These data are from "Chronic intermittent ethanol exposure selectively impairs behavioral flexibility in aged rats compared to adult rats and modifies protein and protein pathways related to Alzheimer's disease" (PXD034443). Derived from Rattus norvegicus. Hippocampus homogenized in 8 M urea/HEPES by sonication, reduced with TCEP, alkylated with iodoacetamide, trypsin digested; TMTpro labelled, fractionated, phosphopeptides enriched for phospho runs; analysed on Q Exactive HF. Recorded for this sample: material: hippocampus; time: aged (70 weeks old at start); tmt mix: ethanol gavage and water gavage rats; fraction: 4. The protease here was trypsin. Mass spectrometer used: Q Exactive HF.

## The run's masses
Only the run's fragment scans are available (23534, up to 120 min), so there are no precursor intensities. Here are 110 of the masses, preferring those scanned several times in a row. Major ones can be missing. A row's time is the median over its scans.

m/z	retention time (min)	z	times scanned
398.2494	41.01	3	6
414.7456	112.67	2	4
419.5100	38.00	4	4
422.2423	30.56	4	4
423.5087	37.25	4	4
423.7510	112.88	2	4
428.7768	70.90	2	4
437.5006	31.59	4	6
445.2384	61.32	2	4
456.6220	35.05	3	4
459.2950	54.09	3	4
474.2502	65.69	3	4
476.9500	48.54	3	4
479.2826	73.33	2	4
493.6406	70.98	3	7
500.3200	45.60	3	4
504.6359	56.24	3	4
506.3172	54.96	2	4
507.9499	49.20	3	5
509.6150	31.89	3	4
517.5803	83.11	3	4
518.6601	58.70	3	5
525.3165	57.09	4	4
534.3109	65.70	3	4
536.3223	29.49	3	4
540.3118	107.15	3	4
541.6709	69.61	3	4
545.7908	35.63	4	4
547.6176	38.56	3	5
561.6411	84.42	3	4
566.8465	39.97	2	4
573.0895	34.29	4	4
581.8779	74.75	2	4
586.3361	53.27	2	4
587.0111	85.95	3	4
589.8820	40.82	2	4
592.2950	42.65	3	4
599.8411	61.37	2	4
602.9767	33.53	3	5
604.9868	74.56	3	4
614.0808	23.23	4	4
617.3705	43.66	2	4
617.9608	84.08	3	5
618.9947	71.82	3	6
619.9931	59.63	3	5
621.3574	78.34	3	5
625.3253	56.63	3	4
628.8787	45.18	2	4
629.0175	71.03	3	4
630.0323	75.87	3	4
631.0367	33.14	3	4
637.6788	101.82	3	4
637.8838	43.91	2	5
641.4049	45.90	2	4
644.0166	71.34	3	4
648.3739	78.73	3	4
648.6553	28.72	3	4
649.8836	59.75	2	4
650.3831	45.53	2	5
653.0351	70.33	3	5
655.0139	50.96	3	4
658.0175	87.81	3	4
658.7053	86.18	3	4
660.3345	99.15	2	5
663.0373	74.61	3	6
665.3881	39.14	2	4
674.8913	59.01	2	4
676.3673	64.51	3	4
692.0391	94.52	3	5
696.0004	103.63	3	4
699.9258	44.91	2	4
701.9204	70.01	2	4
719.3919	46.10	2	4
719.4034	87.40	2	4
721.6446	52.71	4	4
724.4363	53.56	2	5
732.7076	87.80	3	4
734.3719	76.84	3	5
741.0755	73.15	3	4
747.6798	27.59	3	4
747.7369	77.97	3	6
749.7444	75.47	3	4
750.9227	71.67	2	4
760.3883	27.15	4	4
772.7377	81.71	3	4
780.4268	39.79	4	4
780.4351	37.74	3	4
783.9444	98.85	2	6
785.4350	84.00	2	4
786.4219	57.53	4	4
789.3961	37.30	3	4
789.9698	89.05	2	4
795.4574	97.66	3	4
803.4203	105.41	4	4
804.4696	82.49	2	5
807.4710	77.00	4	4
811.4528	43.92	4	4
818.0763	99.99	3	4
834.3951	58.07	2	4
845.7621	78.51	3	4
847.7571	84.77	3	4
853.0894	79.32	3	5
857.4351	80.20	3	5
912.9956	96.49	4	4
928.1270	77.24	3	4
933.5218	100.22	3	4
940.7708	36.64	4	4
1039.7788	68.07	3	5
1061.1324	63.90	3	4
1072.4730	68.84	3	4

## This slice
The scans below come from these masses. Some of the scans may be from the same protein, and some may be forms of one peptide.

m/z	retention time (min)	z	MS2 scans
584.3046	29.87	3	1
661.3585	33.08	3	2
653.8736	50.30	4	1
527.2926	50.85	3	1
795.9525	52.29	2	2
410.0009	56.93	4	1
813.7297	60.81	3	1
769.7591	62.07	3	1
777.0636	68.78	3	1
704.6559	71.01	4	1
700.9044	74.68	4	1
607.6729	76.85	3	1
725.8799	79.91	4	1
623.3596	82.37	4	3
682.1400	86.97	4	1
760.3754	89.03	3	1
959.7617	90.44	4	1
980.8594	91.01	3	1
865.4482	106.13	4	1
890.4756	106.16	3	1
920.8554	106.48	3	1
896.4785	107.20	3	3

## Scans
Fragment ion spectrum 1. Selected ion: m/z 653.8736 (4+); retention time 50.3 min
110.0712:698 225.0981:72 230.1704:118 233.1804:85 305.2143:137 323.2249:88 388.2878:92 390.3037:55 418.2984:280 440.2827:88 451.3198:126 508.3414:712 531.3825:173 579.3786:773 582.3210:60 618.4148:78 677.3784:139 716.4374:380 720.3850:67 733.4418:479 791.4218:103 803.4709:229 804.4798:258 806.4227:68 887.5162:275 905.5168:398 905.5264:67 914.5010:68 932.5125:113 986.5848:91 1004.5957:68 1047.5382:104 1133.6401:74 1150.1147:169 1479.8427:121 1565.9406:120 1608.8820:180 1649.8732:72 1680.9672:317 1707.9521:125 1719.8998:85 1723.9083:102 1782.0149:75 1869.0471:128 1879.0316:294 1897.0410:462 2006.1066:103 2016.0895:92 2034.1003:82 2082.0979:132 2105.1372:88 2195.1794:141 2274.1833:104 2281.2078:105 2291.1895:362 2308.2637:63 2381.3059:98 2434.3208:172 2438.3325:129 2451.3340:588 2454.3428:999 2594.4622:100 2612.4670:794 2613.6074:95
Assigned peaks:
110.0712  Imm-H
225.0981  internal-SH
305.2143  tag ion
390.3037  a1
418.2984  b1
451.3198  y1
508.3414  y2
531.3825  b2
579.3786  y3
618.4148  b3
677.3784  internal-EK[TMTpro]D
716.4374  y4
733.4418  b4
803.4709  y5
804.4798  b5
806.4227  internal-EK[TMTpro]DE
887.5162  b6-H2O
905.5168  b11^2
905.5264  b6
914.5010  y6-H2O
932.5125  y6
986.5848  b7-H2O
1004.5957  b7
1047.5382  y7
1133.6401  b8
1479.8427  y8
1565.9406  b9
1608.8820  y9
1680.9672  b10
1707.9521  y10
1869.0471  a12
1879.0316  b12-H2O
1897.0410  b12
2006.1066  a13
2016.0895  b13-H2O
2034.1003  b13
2082.0979  y14
2105.1372  b14
2195.1794  y15
2612.4670  parent
Sequence: [TMTpro]-LLSDATVEK[TMTpro]DESHAGK[TMTpro]
Probability correct: 99%

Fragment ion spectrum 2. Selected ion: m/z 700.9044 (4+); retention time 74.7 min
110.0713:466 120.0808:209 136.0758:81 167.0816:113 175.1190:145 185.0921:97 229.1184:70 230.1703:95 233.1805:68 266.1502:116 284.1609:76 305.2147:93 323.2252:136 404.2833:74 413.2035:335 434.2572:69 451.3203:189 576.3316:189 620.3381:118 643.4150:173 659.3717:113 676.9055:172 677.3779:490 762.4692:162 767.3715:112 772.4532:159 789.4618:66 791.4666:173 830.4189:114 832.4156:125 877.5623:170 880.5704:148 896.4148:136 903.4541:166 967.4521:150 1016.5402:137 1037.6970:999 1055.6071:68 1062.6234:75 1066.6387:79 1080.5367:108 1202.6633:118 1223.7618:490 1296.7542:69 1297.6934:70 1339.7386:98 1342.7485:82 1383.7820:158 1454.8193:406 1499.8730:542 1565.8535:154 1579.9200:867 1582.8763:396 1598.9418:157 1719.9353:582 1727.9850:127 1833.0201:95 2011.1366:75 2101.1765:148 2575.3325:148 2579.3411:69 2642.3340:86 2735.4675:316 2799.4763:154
Assigned peaks:
120.0808  Imm-F
266.1502  internal-PSV-H2O
284.1609  internal-PSV
305.2147  tag ion
404.2833  b1
413.2035  internal-PSVE
451.3203  y1
576.3316  b3
659.3717  b4-H2O
676.9055  y7^2
677.3779  b4
772.4532  b5-H2O
791.4666  y9-NH3^2
1037.6970  y4
1055.6071  b8-H2O
1062.6234  y14^2
1202.6633  b9
1223.7618  y6
1499.8730  y8
1598.9418  y9
1727.9850  y10
2011.1366  y13
Sequence: [TMTpro]-VGDTIPSVEVFEGEPGK[TMTpro]K[TMTpro]
Probability correct: 99%

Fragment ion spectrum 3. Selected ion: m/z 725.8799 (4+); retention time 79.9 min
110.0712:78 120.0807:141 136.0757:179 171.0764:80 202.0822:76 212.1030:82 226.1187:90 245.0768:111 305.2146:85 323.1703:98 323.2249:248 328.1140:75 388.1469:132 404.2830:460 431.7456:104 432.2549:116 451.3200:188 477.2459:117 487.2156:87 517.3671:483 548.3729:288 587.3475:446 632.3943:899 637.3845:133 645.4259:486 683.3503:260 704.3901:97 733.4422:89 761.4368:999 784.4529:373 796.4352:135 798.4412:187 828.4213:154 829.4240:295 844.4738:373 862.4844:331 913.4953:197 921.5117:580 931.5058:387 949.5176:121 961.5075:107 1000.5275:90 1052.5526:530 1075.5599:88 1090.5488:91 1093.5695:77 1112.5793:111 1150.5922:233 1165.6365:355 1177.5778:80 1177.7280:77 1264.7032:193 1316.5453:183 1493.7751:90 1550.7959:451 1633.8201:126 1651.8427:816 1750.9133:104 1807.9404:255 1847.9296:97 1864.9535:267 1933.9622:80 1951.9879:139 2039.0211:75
Assigned peaks: none made
Sequence: not identified

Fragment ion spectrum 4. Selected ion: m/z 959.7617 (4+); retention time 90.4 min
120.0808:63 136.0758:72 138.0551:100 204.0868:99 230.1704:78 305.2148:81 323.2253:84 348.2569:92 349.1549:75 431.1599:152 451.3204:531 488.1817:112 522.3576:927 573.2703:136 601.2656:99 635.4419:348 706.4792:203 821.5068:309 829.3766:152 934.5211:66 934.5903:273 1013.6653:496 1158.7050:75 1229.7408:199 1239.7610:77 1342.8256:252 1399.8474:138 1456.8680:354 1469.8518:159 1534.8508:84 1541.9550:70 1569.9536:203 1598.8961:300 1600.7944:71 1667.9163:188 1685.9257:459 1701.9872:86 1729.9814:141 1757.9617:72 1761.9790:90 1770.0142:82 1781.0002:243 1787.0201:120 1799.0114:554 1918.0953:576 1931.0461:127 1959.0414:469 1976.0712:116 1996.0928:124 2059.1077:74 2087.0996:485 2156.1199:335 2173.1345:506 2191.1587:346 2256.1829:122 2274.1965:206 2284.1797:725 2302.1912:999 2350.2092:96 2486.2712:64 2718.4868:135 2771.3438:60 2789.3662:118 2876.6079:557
Assigned peaks:
136.0758  Imm-Y
305.2148  tag ion
431.1599  internal-PSMD
451.3204  y1
488.1817  internal-PSMDG
522.3576  y2
601.2656  internal-PSMDGI
635.4419  y3
706.4792  y4
821.5068  y5
934.5903  y6
1013.6653  b3
1239.7610  b5
1469.8518  b7
1534.8508  y12
1598.8961  b8
1667.9163  b9-H2O
1685.9257  b9
1781.0002  b10-H2O
1799.0114  b10
1931.0461  a11
1959.0414  b11
2059.1077  a12
2087.0996  b12
2156.1199  b13-H2O
2274.1965  a14
2284.1797  b14-H2O
2302.1912  b14
2486.2712  b16
2771.3438  b19-H2O
2789.3662  b19
Sequence: [TMTpro]-YLK[TMTpro]PETEESLC[Carbamidomethyl]QSQPSMDGILDAIAK[TMTpro]
Probability correct: 99%

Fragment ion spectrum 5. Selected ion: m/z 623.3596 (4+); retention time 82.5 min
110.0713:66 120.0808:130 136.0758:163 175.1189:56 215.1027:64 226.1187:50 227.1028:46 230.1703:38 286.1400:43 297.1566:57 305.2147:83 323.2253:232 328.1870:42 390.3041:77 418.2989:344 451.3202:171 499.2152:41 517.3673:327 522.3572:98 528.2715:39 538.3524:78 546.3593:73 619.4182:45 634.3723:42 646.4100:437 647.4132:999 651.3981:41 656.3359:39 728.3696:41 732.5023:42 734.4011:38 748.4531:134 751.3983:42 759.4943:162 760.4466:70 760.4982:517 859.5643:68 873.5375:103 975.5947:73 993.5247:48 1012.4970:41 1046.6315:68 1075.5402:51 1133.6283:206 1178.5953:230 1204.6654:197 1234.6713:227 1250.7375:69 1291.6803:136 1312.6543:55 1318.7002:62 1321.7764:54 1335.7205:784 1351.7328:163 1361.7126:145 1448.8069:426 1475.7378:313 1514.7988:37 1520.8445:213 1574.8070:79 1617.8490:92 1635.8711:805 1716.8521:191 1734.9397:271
Assigned peaks: none made
Sequence: unassigned

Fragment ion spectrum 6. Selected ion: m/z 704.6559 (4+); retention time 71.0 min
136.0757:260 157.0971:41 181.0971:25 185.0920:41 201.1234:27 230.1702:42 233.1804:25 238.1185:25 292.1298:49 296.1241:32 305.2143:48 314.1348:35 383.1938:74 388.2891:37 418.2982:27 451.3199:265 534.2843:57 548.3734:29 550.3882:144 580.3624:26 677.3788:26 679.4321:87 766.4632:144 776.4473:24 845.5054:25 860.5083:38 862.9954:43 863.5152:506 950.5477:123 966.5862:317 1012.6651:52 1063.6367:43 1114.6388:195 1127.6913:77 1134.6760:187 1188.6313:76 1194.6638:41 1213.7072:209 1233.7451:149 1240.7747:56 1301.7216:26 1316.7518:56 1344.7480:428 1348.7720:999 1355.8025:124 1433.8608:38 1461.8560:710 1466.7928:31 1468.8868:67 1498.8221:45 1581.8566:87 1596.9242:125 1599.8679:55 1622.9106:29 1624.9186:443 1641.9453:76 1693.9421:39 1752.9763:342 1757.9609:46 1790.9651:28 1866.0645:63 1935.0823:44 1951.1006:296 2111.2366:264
Assigned peaks:
136.0757  Imm-Y
157.0971  internal-SP-CO
185.0920  internal-SP
201.1234  internal-LS
292.1298  internal-YQ
296.1241  internal-PSE-H2O
305.2143  tag ion
314.1348  internal-PSE
383.1938  internal-PAVD
451.3199  y1
534.2843  b3
550.3882  y2
679.4321  y3
766.4632  y4
845.5054  y5-H2O
863.5152  y5
950.5477  y6
966.5862  b4
1063.6367  b5
1134.6760  b6
1233.7451  b7
1348.7720  b8
1433.8608  a9
1461.8560  b9
1596.9242  a10
1624.9186  b10
1752.9763  b11
1866.0645  b12
1935.0823  b13-H2O
Sequence: [TMTpro]-GGDK[TMTpro]PAVDLYQLSPSEVK[TMTpro]
Probability correct: 99%

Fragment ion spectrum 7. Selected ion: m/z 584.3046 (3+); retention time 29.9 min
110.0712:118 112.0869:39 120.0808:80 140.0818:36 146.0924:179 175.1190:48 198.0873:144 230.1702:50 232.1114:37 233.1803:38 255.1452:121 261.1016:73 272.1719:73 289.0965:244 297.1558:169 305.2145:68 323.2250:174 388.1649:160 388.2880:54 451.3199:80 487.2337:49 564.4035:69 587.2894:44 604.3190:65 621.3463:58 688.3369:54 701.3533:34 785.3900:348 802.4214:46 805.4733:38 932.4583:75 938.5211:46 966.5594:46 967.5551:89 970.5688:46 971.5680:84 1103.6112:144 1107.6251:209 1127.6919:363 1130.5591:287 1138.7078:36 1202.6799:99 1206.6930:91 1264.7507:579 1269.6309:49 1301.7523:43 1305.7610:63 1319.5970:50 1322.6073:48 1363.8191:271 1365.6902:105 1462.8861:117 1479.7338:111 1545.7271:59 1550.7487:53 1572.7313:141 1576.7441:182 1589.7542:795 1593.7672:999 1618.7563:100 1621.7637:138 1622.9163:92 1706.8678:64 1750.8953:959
Assigned peaks:
112.0869  Imm-R-NH3
120.0808  Imm-F
175.1190  y1
255.1452  y2-NH3
272.1719  y2
305.2145  tag ion
587.2894  y5
604.3190  b2-NH3
621.3463  b2
688.3369  y6
785.3900  y7
802.4214  b4-NH3
932.4583  y8
1130.5591  y10
1269.6309  y11-NH3
1365.6902  b9
1479.7338  b10
1750.8953  parent
Sequence: [TMTpro]-C[Carbamidomethyl]RPTFPTSNNPR
Probability correct: 99%

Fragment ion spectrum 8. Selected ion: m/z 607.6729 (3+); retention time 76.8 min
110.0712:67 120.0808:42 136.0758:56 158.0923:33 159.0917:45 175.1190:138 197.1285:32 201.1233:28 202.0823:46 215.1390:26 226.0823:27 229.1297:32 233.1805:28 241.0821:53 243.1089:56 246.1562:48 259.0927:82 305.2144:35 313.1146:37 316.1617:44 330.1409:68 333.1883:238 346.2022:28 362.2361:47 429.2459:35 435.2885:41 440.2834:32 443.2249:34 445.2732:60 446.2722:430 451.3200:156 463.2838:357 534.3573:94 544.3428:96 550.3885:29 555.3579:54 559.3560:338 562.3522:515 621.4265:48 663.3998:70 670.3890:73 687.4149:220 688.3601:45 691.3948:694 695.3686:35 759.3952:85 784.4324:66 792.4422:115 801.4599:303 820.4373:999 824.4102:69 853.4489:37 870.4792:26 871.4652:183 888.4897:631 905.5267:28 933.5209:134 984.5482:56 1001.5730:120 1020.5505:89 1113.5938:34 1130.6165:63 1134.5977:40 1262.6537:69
Assigned peaks:
158.0923  y1-NH3
175.1190  y1
201.1233  internal-TV
202.0823  internal-SN
229.1297  y2-NH3
241.0821  internal-EE-H2O
243.1089  internal-NQ
246.1562  y2
259.0927  internal-EE
305.2144  tag ion
316.1617  y3-NH3
330.1409  internal-SNQ
333.1883  y3
362.2361  b1
429.2459  y4-NH3
435.2885  a2
443.2249  internal-LSNQ
445.2732  b2-H2O
446.2722  y4
463.2838  b2
534.3573  a3
544.3428  b3-H2O
559.3560  y5
562.3522  b3
663.3998  a4
670.3890  y6-NH3
687.4149  y6
691.3948  b4
784.4324  y7-NH3
792.4422  a5
801.4599  y7
820.4373  b5
870.4792  y8-H2O
871.4652  y8-NH3
888.4897  y8
905.5267  a6
933.5209  b6
984.5482  y9-NH3
1001.5730  y9
1020.5505  b7
1113.5938  y10-NH3
1130.6165  y10
1134.5977  b8
1262.6537  b9
Sequence: [TMTpro]-GTVEELSNQILSAR
Probability correct: 99%

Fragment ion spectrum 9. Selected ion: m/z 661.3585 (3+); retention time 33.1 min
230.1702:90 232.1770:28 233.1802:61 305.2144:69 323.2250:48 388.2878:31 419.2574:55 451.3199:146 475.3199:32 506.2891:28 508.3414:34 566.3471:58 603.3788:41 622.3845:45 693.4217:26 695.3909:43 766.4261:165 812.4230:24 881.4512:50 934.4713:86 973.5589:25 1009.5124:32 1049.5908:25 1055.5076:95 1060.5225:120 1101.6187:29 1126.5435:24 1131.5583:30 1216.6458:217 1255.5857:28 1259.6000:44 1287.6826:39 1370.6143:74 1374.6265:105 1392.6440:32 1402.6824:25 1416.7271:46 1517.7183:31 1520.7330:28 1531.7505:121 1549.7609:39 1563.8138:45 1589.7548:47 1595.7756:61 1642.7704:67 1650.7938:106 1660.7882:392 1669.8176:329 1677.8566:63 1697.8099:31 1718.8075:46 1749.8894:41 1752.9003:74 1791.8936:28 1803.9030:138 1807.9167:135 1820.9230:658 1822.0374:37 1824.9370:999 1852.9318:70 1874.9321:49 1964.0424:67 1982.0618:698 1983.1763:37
Assigned peaks: none made
Sequence: not identified

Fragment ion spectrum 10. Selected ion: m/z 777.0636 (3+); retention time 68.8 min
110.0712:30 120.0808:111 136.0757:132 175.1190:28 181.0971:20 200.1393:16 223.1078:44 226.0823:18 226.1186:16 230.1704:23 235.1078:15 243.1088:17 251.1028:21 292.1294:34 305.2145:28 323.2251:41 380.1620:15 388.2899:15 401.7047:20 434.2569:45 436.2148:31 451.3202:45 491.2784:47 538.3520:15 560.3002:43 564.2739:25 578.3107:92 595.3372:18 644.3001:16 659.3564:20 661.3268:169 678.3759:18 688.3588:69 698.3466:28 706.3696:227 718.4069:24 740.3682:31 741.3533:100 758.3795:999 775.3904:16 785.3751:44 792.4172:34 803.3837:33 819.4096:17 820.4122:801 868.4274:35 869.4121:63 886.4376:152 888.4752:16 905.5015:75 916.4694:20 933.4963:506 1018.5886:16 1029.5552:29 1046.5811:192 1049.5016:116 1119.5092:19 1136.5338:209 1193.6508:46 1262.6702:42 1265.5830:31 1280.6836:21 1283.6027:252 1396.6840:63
Assigned peaks:
120.0808  Imm-F
136.0757  Imm-Y
175.1190  y1
223.1078  internal-SY-CO
226.1186  internal-QP
235.1078  internal-FS
243.1088  internal-QN
251.1028  internal-SY
292.1294  internal-YQ
305.2145  tag ion
434.2569  b1
436.2148  y4
491.2784  b2
560.3002  b3-H2O
564.2739  y5
578.3107  b3
644.3001  y6-NH3
661.3268  y6
678.3759  a4
688.3588  b4-H2O
706.3696  b4
740.3682  y7-H2O
741.3533  y7-NH3
758.3795  y7
792.4172  a5
803.3837  b5-NH3
820.4122  b5
868.4274  y8-H2O
869.4121  y8-NH3
886.4376  y8
905.5015  a6
916.4694  b6-NH3
933.4963  b6
1018.5886  a7
1029.5552  b7-NH3
1046.5811  b7
1049.5016  y9
1119.5092  y10-NH3
1136.5338  y10
1193.6508  b8
1262.6702  b9-H2O
1265.5830  y11-H2O
1280.6836  b9
1283.6027  y11
1396.6840  y12
Sequence: [TMTpro]-EGSQNLLFSYQPPQSSSR
Probability correct: 99%

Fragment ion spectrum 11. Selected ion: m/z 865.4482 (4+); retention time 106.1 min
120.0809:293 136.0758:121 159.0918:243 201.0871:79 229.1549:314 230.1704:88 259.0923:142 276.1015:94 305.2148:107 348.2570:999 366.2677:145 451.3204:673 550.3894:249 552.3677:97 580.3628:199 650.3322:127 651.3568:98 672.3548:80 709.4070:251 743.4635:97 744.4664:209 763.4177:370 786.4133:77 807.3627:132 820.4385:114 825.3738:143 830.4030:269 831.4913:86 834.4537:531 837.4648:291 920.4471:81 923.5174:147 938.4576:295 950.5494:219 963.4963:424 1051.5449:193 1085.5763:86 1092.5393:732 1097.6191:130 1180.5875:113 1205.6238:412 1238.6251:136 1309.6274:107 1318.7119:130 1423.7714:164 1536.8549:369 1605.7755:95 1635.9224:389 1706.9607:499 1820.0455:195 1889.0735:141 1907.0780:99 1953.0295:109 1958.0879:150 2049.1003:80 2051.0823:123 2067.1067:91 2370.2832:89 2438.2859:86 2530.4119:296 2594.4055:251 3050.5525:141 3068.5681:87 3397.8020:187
Assigned peaks:
120.0809  Imm-F
305.2148  tag ion
451.3204  y1
552.3677  y2
807.3627  b5-H2O
825.3738  b5
920.4471  b6-H2O
923.5174  y5-H2O
938.4576  b6
1051.5449  b7
1180.5875  b8
1309.6274  b9
2051.0823  y14
Sequence: [TMTpro]-EGC[Carbamidomethyl]SSLLEEVFLDLEQHLNELM[Oxidation]TK[TMTpro]
Probability correct: 90%

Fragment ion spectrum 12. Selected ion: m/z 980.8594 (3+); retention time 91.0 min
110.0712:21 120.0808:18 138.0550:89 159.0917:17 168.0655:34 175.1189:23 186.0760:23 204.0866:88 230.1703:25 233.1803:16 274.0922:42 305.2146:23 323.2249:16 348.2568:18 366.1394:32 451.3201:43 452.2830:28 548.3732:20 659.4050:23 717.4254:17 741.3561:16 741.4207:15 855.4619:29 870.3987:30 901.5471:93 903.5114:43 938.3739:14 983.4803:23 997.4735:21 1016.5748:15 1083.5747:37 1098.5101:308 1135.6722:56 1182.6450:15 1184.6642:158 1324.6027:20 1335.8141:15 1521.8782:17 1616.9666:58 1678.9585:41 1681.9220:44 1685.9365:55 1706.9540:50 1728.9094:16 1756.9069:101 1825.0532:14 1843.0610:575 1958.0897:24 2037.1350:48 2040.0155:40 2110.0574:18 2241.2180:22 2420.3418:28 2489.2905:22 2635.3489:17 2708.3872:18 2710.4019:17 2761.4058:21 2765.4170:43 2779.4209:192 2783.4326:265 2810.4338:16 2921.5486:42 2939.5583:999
Assigned peaks:
120.0808  Imm-F
175.1189  y1
305.2146  tag ion
452.2830  b1
659.4050  internal-PEK[TMTpro]
717.4254  y7
741.3561  b3
870.3987  b4
901.5471  y9
983.4803  b5
1016.5748  y10
1098.5101  b6
1184.6642  y12
1324.6027  b8
1616.9666  y13
1728.9094  a9
1756.9069  b9
1825.0532  y15-H2O
1843.0610  y15
1958.0897  y16
2040.0155  b12
2489.2905  y20
2635.3489  b19-H2O
Sequence: [TMTpro]-FC[Carbamidomethyl]EELDPEK[TMTpro]PADALATSLGLR
Probability correct: 99%

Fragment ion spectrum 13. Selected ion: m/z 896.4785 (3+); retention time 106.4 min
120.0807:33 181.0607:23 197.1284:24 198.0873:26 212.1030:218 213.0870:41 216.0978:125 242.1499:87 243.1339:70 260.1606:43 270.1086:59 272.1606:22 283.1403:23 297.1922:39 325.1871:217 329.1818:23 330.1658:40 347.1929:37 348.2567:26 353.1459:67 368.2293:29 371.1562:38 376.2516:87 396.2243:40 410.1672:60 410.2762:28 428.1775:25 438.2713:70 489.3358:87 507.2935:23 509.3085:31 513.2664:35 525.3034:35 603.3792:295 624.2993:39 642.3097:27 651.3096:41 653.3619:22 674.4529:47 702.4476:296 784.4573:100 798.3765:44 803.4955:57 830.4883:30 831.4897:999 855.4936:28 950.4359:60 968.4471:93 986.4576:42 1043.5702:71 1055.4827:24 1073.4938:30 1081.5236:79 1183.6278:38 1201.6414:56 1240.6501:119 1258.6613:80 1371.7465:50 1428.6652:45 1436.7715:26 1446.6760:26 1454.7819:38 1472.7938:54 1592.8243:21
Assigned peaks:
198.0873  internal-SQ-H2O
212.1030  internal-PN
213.0870  internal-PD
216.0978  internal-SQ
242.1499  y2-H2O
243.1339  y2-NH3
260.1606  y2
270.1086  internal-PDG
272.1606  internal-TGL
283.1403  internal-APN
325.1871  internal-PNI
329.1818  y3-H2O
330.1658  y3-NH3
347.1929  y3
348.2567  a1
371.1562  internal-PDGT
376.2516  b1
396.2243  internal-LAPN
428.1775  internal-PDGTG
438.2713  internal-PNIL
489.3358  b2
525.3034  internal-PNILS
603.3792  b3
653.3619  internal-PNILSQ
674.4529  a4
702.4476  b4
784.4573  y7
803.4955  a5
831.4897  b5
855.4936  y8
1043.5702  b7
1183.6278  b9-H2O
1201.6414  b9
1240.6501  b10-H2O
1258.6613  b10
1371.7465  b11
1454.7819  b12-H2O
1472.7938  b12
Sequence: [TMTpro]-ALNVEPDGTGLTC[Carbamidomethyl]SLAPNILSQL
Probability correct: 99%

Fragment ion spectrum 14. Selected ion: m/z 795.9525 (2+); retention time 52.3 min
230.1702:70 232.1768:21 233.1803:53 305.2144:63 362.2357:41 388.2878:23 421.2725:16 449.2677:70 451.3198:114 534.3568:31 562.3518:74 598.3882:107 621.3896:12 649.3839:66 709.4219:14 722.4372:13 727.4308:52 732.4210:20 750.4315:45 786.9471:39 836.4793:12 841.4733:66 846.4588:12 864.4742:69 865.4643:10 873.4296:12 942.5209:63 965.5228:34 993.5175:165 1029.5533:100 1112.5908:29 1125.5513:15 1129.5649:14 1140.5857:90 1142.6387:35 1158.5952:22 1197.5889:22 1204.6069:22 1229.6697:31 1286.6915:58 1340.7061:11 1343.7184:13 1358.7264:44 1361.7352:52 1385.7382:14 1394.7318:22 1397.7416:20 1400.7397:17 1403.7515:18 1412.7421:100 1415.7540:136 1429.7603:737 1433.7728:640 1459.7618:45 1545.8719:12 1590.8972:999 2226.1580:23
Assigned peaks:
305.2144  tag ion
362.2357  b1
421.2725  a2
449.2677  b2
451.3198  y1
534.3568  a3
562.3518  b3
598.3882  y2
621.3896  a4
649.3839  b4
709.4219  y3-H2O
722.4372  a5
727.4308  y3
732.4210  b5-H2O
750.4315  b5
786.9471  parent-H2O^2
836.4793  a6
841.4733  y4
846.4588  b6-H2O
864.4742  b6
942.5209  y5
965.5228  a7
993.5175  b7
1029.5533  y6
1112.5908  a8
1140.5857  b8
1142.6387  y7
1229.6697  y8
1590.8972  parent
Sequence: [TMTpro]-GSLSTNEFK[TMTpro]
Probability correct: 99%

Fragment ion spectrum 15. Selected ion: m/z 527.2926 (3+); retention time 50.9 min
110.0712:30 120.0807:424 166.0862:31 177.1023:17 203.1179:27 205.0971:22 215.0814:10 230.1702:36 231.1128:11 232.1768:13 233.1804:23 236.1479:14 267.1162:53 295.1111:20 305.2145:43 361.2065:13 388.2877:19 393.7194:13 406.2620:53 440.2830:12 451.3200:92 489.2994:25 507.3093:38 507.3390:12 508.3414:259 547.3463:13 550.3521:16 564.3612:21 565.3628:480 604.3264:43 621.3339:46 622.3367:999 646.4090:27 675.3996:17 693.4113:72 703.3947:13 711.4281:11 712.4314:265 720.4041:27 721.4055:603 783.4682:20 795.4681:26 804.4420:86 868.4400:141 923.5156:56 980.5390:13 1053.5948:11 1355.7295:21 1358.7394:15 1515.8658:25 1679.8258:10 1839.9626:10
Assigned peaks:
120.0807  Imm-F
177.1023  internal-FG-CO
205.0971  internal-FG
267.1162  internal-M[Oxidation]F-CO
295.1111  internal-M[Oxidation]F
305.2145  tag ion
406.2620  b1
451.3200  y1
489.2994  b2-H2O
507.3093  b2
508.3414  y2
565.3628  y3
604.3264  b3-H2O
622.3367  b3
693.4113  a4
703.3947  b4-H2O
712.4314  y4
721.4055  b4
795.4681  y5-CH4SO
804.4420  b5-CH4SO
868.4400  b5
Sequence: [TMTpro]-TTDVM[Oxidation]FGGK[TMTpro]
Probability correct: 99%

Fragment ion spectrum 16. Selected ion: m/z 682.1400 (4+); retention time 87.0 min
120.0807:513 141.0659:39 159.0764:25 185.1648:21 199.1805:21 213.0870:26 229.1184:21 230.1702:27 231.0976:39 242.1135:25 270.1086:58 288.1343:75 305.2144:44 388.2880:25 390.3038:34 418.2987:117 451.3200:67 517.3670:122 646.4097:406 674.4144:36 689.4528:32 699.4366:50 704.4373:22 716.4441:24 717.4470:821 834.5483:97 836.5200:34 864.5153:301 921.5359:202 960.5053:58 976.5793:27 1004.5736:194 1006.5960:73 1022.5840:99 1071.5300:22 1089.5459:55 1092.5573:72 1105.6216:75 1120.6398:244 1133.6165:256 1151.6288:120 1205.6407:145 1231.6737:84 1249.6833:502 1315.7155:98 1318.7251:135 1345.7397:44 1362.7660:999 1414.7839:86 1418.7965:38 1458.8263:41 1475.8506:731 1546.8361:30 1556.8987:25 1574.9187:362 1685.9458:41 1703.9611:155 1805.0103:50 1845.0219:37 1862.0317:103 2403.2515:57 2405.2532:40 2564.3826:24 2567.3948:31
Assigned peaks:
120.0807  Imm-F
141.0659  internal-GT-H2O
159.0764  internal-GT
213.0870  internal-TE-H2O
229.1184  internal-VE
231.0976  internal-TE
305.2144  tag ion
390.3038  a1
418.2987  b1
451.3200  y1
517.3670  b2
646.4097  b3
689.4528  a4
699.4366  b4-H2O
704.4373  y3-NH3
717.4470  b4
834.5483  y4
836.5200  a5
864.5153  b5
921.5359  b6
1004.5736  b7-H2O
1006.5960  y6
1022.5840  b7
1120.6398  y7
1133.6165  b8-H2O
1151.6288  b8
1231.6737  y8-H2O
1249.6833  y8
1345.7397  y9-NH3
1362.7660  y9
1475.8506  y10
1556.8987  y11-H2O
1574.9187  y11
1685.9458  y12-H2O
1703.9611  y12
1805.0103  y13
1862.0317  y14
Sequence: [TMTpro]-IVEAFGTEVLLENGDINRK[TMTpro]
Probability correct: 99%

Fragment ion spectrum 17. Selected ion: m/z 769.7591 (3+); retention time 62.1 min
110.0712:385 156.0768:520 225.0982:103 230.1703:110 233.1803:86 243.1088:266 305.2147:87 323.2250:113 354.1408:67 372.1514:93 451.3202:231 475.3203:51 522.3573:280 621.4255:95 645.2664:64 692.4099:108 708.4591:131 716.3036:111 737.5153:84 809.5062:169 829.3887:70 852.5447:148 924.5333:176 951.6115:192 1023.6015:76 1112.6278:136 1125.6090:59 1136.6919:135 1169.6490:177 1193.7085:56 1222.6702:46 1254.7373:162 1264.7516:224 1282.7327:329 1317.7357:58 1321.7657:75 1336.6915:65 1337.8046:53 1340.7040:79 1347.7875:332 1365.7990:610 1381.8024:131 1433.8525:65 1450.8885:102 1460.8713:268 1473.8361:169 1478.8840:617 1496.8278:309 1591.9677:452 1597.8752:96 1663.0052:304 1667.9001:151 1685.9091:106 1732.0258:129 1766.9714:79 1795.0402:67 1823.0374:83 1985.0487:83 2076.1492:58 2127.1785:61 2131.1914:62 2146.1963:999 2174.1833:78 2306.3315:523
Assigned peaks:
110.0712  Imm-H
156.0768  y1
225.0982  y2-H2O
243.1088  y2
305.2147  tag ion
354.1408  y3-H2O
372.1514  y3
645.2664  y5
716.3036  y6
737.5153  b1
829.3887  y7
951.6115  b3
1136.6919  b5
1264.7516  b6
1337.8046  a7
1347.7875  b7-H2O
1365.7990  b7
1450.8885  a8
1460.8713  b8-H2O
1478.8840  b8
1591.9677  b9
1663.0052  b10
1795.0402  a11
1823.0374  b11
Sequence: [TMTpro]-K[TMTpro]VDGQQTIIAC[Carbamidomethyl]IESH
Probability correct: 99%

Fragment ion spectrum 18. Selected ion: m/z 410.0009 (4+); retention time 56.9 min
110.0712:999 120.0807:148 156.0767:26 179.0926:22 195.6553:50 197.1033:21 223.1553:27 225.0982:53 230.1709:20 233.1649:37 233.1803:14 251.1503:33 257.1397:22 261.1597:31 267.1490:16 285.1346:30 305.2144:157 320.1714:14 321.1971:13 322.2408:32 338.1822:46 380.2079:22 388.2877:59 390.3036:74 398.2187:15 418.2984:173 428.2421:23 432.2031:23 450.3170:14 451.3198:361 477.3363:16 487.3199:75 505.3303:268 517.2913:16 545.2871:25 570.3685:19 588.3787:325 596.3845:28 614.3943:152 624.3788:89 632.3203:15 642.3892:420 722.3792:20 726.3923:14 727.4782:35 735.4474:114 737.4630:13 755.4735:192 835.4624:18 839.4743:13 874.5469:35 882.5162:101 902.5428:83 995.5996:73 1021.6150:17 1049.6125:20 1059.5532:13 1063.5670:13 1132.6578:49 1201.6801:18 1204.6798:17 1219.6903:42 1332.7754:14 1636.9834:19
Assigned peaks:
110.0712  Imm-H
120.0807  Imm-F
197.1033  internal-SH-CO
223.1553  internal-HL-CO
225.0982  internal-SH
233.1649  internal-LF-CO
251.1503  internal-HL
257.1397  internal-FH-CO
261.1597  internal-LF
285.1346  internal-FH
305.2144  tag ion
320.1714  internal-SHL-H2O
338.1822  internal-SHL
390.3036  a1
398.2187  internal-HLF
418.2984  b1
432.2031  internal-FFH
451.3198  y1
477.3363  a2
487.3199  b2-H2O
505.3303  b2
545.2871  internal-HLFF
570.3685  y2-H2O
588.3787  y2
614.3943  a3
624.3788  b3-H2O
642.3892  b3
727.4782  a4
735.4474  y3
737.4630  b4-H2O
755.4735  b4
874.5469  a5
882.5162  y4
902.5428  b5
995.5996  y5
1021.6150  a6
1049.6125  b6
1132.6578  y6
1201.6801  y7-H2O
1219.6903  y7
1636.9834  parent
Sequence: [TMTpro]-ISHLFFHK[TMTpro]
Probability correct: 99%

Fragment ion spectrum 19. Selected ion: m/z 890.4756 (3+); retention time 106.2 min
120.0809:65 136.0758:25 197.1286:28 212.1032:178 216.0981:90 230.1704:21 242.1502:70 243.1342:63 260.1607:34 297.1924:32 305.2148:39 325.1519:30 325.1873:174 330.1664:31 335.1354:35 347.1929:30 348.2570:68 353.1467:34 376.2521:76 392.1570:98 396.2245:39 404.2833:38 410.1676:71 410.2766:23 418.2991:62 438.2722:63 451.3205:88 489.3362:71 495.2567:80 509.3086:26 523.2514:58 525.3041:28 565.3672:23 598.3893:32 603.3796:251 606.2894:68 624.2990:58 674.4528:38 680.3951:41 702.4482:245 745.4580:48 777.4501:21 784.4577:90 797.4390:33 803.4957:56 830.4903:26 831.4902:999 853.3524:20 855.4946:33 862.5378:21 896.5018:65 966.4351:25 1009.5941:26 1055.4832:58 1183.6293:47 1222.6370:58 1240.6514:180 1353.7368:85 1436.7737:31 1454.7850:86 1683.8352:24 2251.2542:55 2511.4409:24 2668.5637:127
Against scan 13, this peptide measures about 18.01 Da lighter. Shared peaks include that scan's b2, b3, b4, b5, y2, y3, y7 and y8. Shifted by that mass: that scan's b9 to 1183.6293, b10 to 1240.6514, b11 to 1353.7368, b12 to 1454.7850.
Assigned peaks:
212.1032  internal-PN
216.0981  internal-SQ
242.1502  y2-H2O
243.1342  y2-NH3
260.1607  y2
305.2148  tag ion
325.1873  internal-PNI
330.1664  y3-NH3
347.1929  y3
348.2570  a1
353.1467  internal-PDGT[Dehydrated]
376.2521  b1
396.2245  internal-LAPN
410.1676  internal-PDGT[Dehydrated]G
438.2722  internal-PNIL
489.3362  b2
523.2514  internal-PDGT[Dehydrated]GL
525.3041  internal-PNILS
603.3796  b3
674.4528  a4
702.4482  b4
784.4577  y7
803.4957  a5
831.4902  b5
855.4946  y8
1183.6293  b9
1222.6370  b10-H2O
1240.6514  b10
1353.7368  b11
1436.7737  b12-H2O
1454.7850  b12
1683.8352  b14-H2O
Sequence: [TMTpro]-ALNVEPDGT[Dehydrated]GLTC[Carbamidomethyl]SLAPNILSQL
Probability correct: 55%
Competing matches: [TMTpro]-ALNVEPD[Dehydrated]GTGLTC[Carbamidomethyl]SLAPNILSQL (confidence 35%)
Same sequence; the site is what is uncertain.

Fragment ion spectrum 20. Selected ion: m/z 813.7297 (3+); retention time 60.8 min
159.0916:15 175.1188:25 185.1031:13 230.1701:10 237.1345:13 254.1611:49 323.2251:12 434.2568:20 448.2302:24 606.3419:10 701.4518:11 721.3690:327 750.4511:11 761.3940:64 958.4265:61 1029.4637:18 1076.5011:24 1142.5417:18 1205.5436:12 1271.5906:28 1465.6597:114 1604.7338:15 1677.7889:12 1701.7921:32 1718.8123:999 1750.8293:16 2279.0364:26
Assigned peaks:
159.0916  Imm-W
175.1188  y1
254.1611  internal-PR
434.2568  b1
448.2302  y3
606.3419  b3
721.3690  b4
761.3940  y6
1076.5011  y9
1205.5436  y10
1465.6597  y12
1604.7338  y13-NH3
1701.7921  y14-NH3
1718.8123  y14
Sequence: [TMTpro]-EATDPRPYEAEN[Deamidated]AIESWR
Probability correct: 95%

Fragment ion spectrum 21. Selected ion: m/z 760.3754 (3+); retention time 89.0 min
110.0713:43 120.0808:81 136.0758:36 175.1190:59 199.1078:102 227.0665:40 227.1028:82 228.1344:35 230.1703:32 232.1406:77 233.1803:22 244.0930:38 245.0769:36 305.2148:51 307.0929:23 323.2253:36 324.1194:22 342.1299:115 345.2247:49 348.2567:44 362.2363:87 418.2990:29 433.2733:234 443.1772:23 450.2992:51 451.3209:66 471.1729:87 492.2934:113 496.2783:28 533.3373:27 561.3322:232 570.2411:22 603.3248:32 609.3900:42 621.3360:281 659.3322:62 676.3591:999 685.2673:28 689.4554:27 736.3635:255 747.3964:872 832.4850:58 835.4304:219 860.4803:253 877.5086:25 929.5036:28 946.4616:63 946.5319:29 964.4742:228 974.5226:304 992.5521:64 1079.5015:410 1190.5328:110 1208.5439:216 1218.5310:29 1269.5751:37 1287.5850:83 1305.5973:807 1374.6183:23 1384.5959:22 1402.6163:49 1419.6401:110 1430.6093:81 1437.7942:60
Assigned peaks:
120.0808  Imm-F
175.1190  y1
199.1078  internal-PE-CO
227.0665  internal-ED-H2O
227.1028  internal-PE
228.1344  internal-LN
232.1406  y2
244.0930  internal-QD
245.0769  internal-ED
305.2148  tag ion
324.1194  internal-PED-H2O
342.1299  internal-PED
345.2247  y3
362.2363  b1
433.2733  b2
471.1729  internal-PEDE
492.2934  y4
533.3373  a3
561.3322  b3
570.2411  internal-PEDEV
603.3248  y5-H2O
621.3360  y5
659.3322  b4-NH3
676.3591  b4
685.2673  internal-PEDEVD
736.3635  y6
747.3964  b5
832.4850  a6
835.4304  y7
860.4803  b6
946.4616  y8-H2O
946.5319  a7
964.4742  y8
974.5226  b7
1079.5015  y9
1190.5328  y10-H2O
1208.5439  y10
1287.5850  y11-H2O
1305.5973  y11
1402.6163  y12-NH3
1419.6401  y12
Sequence: [TMTpro]-GAQDALNPEDEVDEFLGR
Probability correct: 99%

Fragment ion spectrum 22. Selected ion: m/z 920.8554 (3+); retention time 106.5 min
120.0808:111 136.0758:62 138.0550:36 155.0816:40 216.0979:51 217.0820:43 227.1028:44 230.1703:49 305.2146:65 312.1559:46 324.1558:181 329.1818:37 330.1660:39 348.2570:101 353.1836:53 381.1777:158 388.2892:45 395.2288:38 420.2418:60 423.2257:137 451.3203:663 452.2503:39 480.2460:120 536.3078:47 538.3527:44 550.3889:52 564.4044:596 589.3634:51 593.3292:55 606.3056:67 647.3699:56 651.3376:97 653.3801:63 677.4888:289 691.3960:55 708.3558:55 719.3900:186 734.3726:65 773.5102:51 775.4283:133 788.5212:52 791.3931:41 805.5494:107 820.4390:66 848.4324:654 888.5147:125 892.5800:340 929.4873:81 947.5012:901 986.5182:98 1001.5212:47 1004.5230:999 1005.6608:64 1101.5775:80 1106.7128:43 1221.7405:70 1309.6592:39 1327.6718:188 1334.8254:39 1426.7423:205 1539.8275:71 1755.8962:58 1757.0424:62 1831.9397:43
Assigned peaks:
155.0816  internal-GP
216.0979  internal-SQ
217.0820  internal-DT
227.1028  internal-PE
305.2146  tag ion
312.1559  internal-LDT-H2O
324.1558  internal-PPE
329.1818  internal-LSQ
330.1660  internal-LDT
381.1777  internal-GPPE
420.2418  b1
423.2257  internal-PPEV
451.3203  y1
536.3078  internal-PPEVL
564.4044  y2
606.3056  b3
651.3376  internal-PPEVLD
677.4888  y3
691.3960  a4
719.3900  b4
788.5212  y4-NH3
805.5494  y4
820.4390  a5
848.4324  b5
892.5800  y5
929.4873  b6-H2O
947.5012  b6
986.5182  b7-H2O
1004.5230  b7
1005.6608  y6
1101.5775  b8
1106.7128  y7
1221.7405  y8
1309.6592  b10-H2O
1327.6718  b10
1334.8254  y9
1426.7423  b11
1539.8275  b12
1755.8962  b14
1757.0424  y13
Sequence: [TMTpro]-DEGLEVGPPEVLDTLSQLLK[TMTpro]
Probability correct: 99%

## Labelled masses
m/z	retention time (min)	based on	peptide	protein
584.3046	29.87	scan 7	[TMTpro]-C[Carbamidomethyl]RPTFPTSNNPR	Robo1
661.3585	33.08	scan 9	unlabelled	-
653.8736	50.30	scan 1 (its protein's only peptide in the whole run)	[TMTpro]-LLSDATVEK[TMTpro]DESHAGK[TMTpro]	Fam50a (rests on one peptide)
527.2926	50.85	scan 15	[TMTpro]-TTDVM[Oxidation]FGGK[TMTpro]	Ahcyl1
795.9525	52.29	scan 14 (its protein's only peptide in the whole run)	[TMTpro]-GSLSTNEFK[TMTpro]	S100a13 (rests on one peptide)
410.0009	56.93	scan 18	[TMTpro]-ISHLFFHK[TMTpro]	Usp7
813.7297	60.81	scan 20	[TMTpro]-EATDPRPYEAEN[Deamidated]AIESWR	Capza2
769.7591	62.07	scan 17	[TMTpro]-K[TMTpro]VDGQQTIIAC[Carbamidomethyl]IESH	Capza2
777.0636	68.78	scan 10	[TMTpro]-EGSQNLLFSYQPPQSSSR	Robo1
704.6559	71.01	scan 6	[TMTpro]-GGDK[TMTpro]PAVDLYQLSPSEVK[TMTpro]	Phkb
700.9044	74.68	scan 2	[TMTpro]-VGDTIPSVEVFEGEPGK[TMTpro]K[TMTpro]	Prdx5
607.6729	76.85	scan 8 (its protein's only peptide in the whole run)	[TMTpro]-GTVEELSNQILSAR	Fam81a (rests on one peptide)
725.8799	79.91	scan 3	unlabelled	-
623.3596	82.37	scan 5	unlabelled	-
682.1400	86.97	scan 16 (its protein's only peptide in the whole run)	[TMTpro]-IVEAFGTEVLLENGDINRK[TMTpro]	Dcakd (rests on one peptide)
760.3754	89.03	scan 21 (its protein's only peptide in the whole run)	[TMTpro]-GAQDALNPEDEVDEFLGR	Adcy6 (rests on one peptide)
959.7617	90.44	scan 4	[TMTpro]-YLK[TMTpro]PETEESLC[Carbamidomethyl]QSQPSMDGILDAIAK[TMTpro]	Exoc3
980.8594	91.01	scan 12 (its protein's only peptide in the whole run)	[TMTpro]-FC[Carbamidomethyl]EELDPEK[TMTpro]PADALATSLGLR	Hpf1 (rests on one peptide)
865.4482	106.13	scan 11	[TMTpro]-EGC[Carbamidomethyl]SSLLEEVFLDLEQHLNELM[Oxidation]TK[TMTpro]	Exoc3
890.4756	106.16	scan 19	[TMTpro]-ALNVEPDGT[Dehydrated]GLTC[Carbamidomethyl]SLAPNILSQL (site uncertain)	Prdx5
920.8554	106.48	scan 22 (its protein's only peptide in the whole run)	[TMTpro]-DEGLEVGPPEVLDTLSQLLK[TMTpro]	Myo9b (rests on one peptide)
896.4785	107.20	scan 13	[TMTpro]-ALNVEPDGTGLTC[Carbamidomethyl]SLAPNILSQL	Prdx5

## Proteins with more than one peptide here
- Scans 2, 13 and 19: 2 peptides of Peroxiredoxin-5, mitochondrial (Prdx5, Q9R063). These scans cover residues 57-74 and 191-213 of its 213 residues.
- Scans 4 and 11: 2 peptides of Exocyst complex component 3 (Exoc3, Q62825). These scans cover residues 521-570 of its 755 residues.
- Scans 7 and 10: 2 peptides of Roundabout guidance receptor 1 (Robo1, A0A0G2JW21). These scans cover residues 402-419 and 1594-1605 of its 1661 residues.
- Scans 17 and 20: 2 peptides of F-actin-capping protein subunit alpha-2 (Capza2, Q3T1K5). These scans cover residues 104-121 and 147-161 of its 286 residues.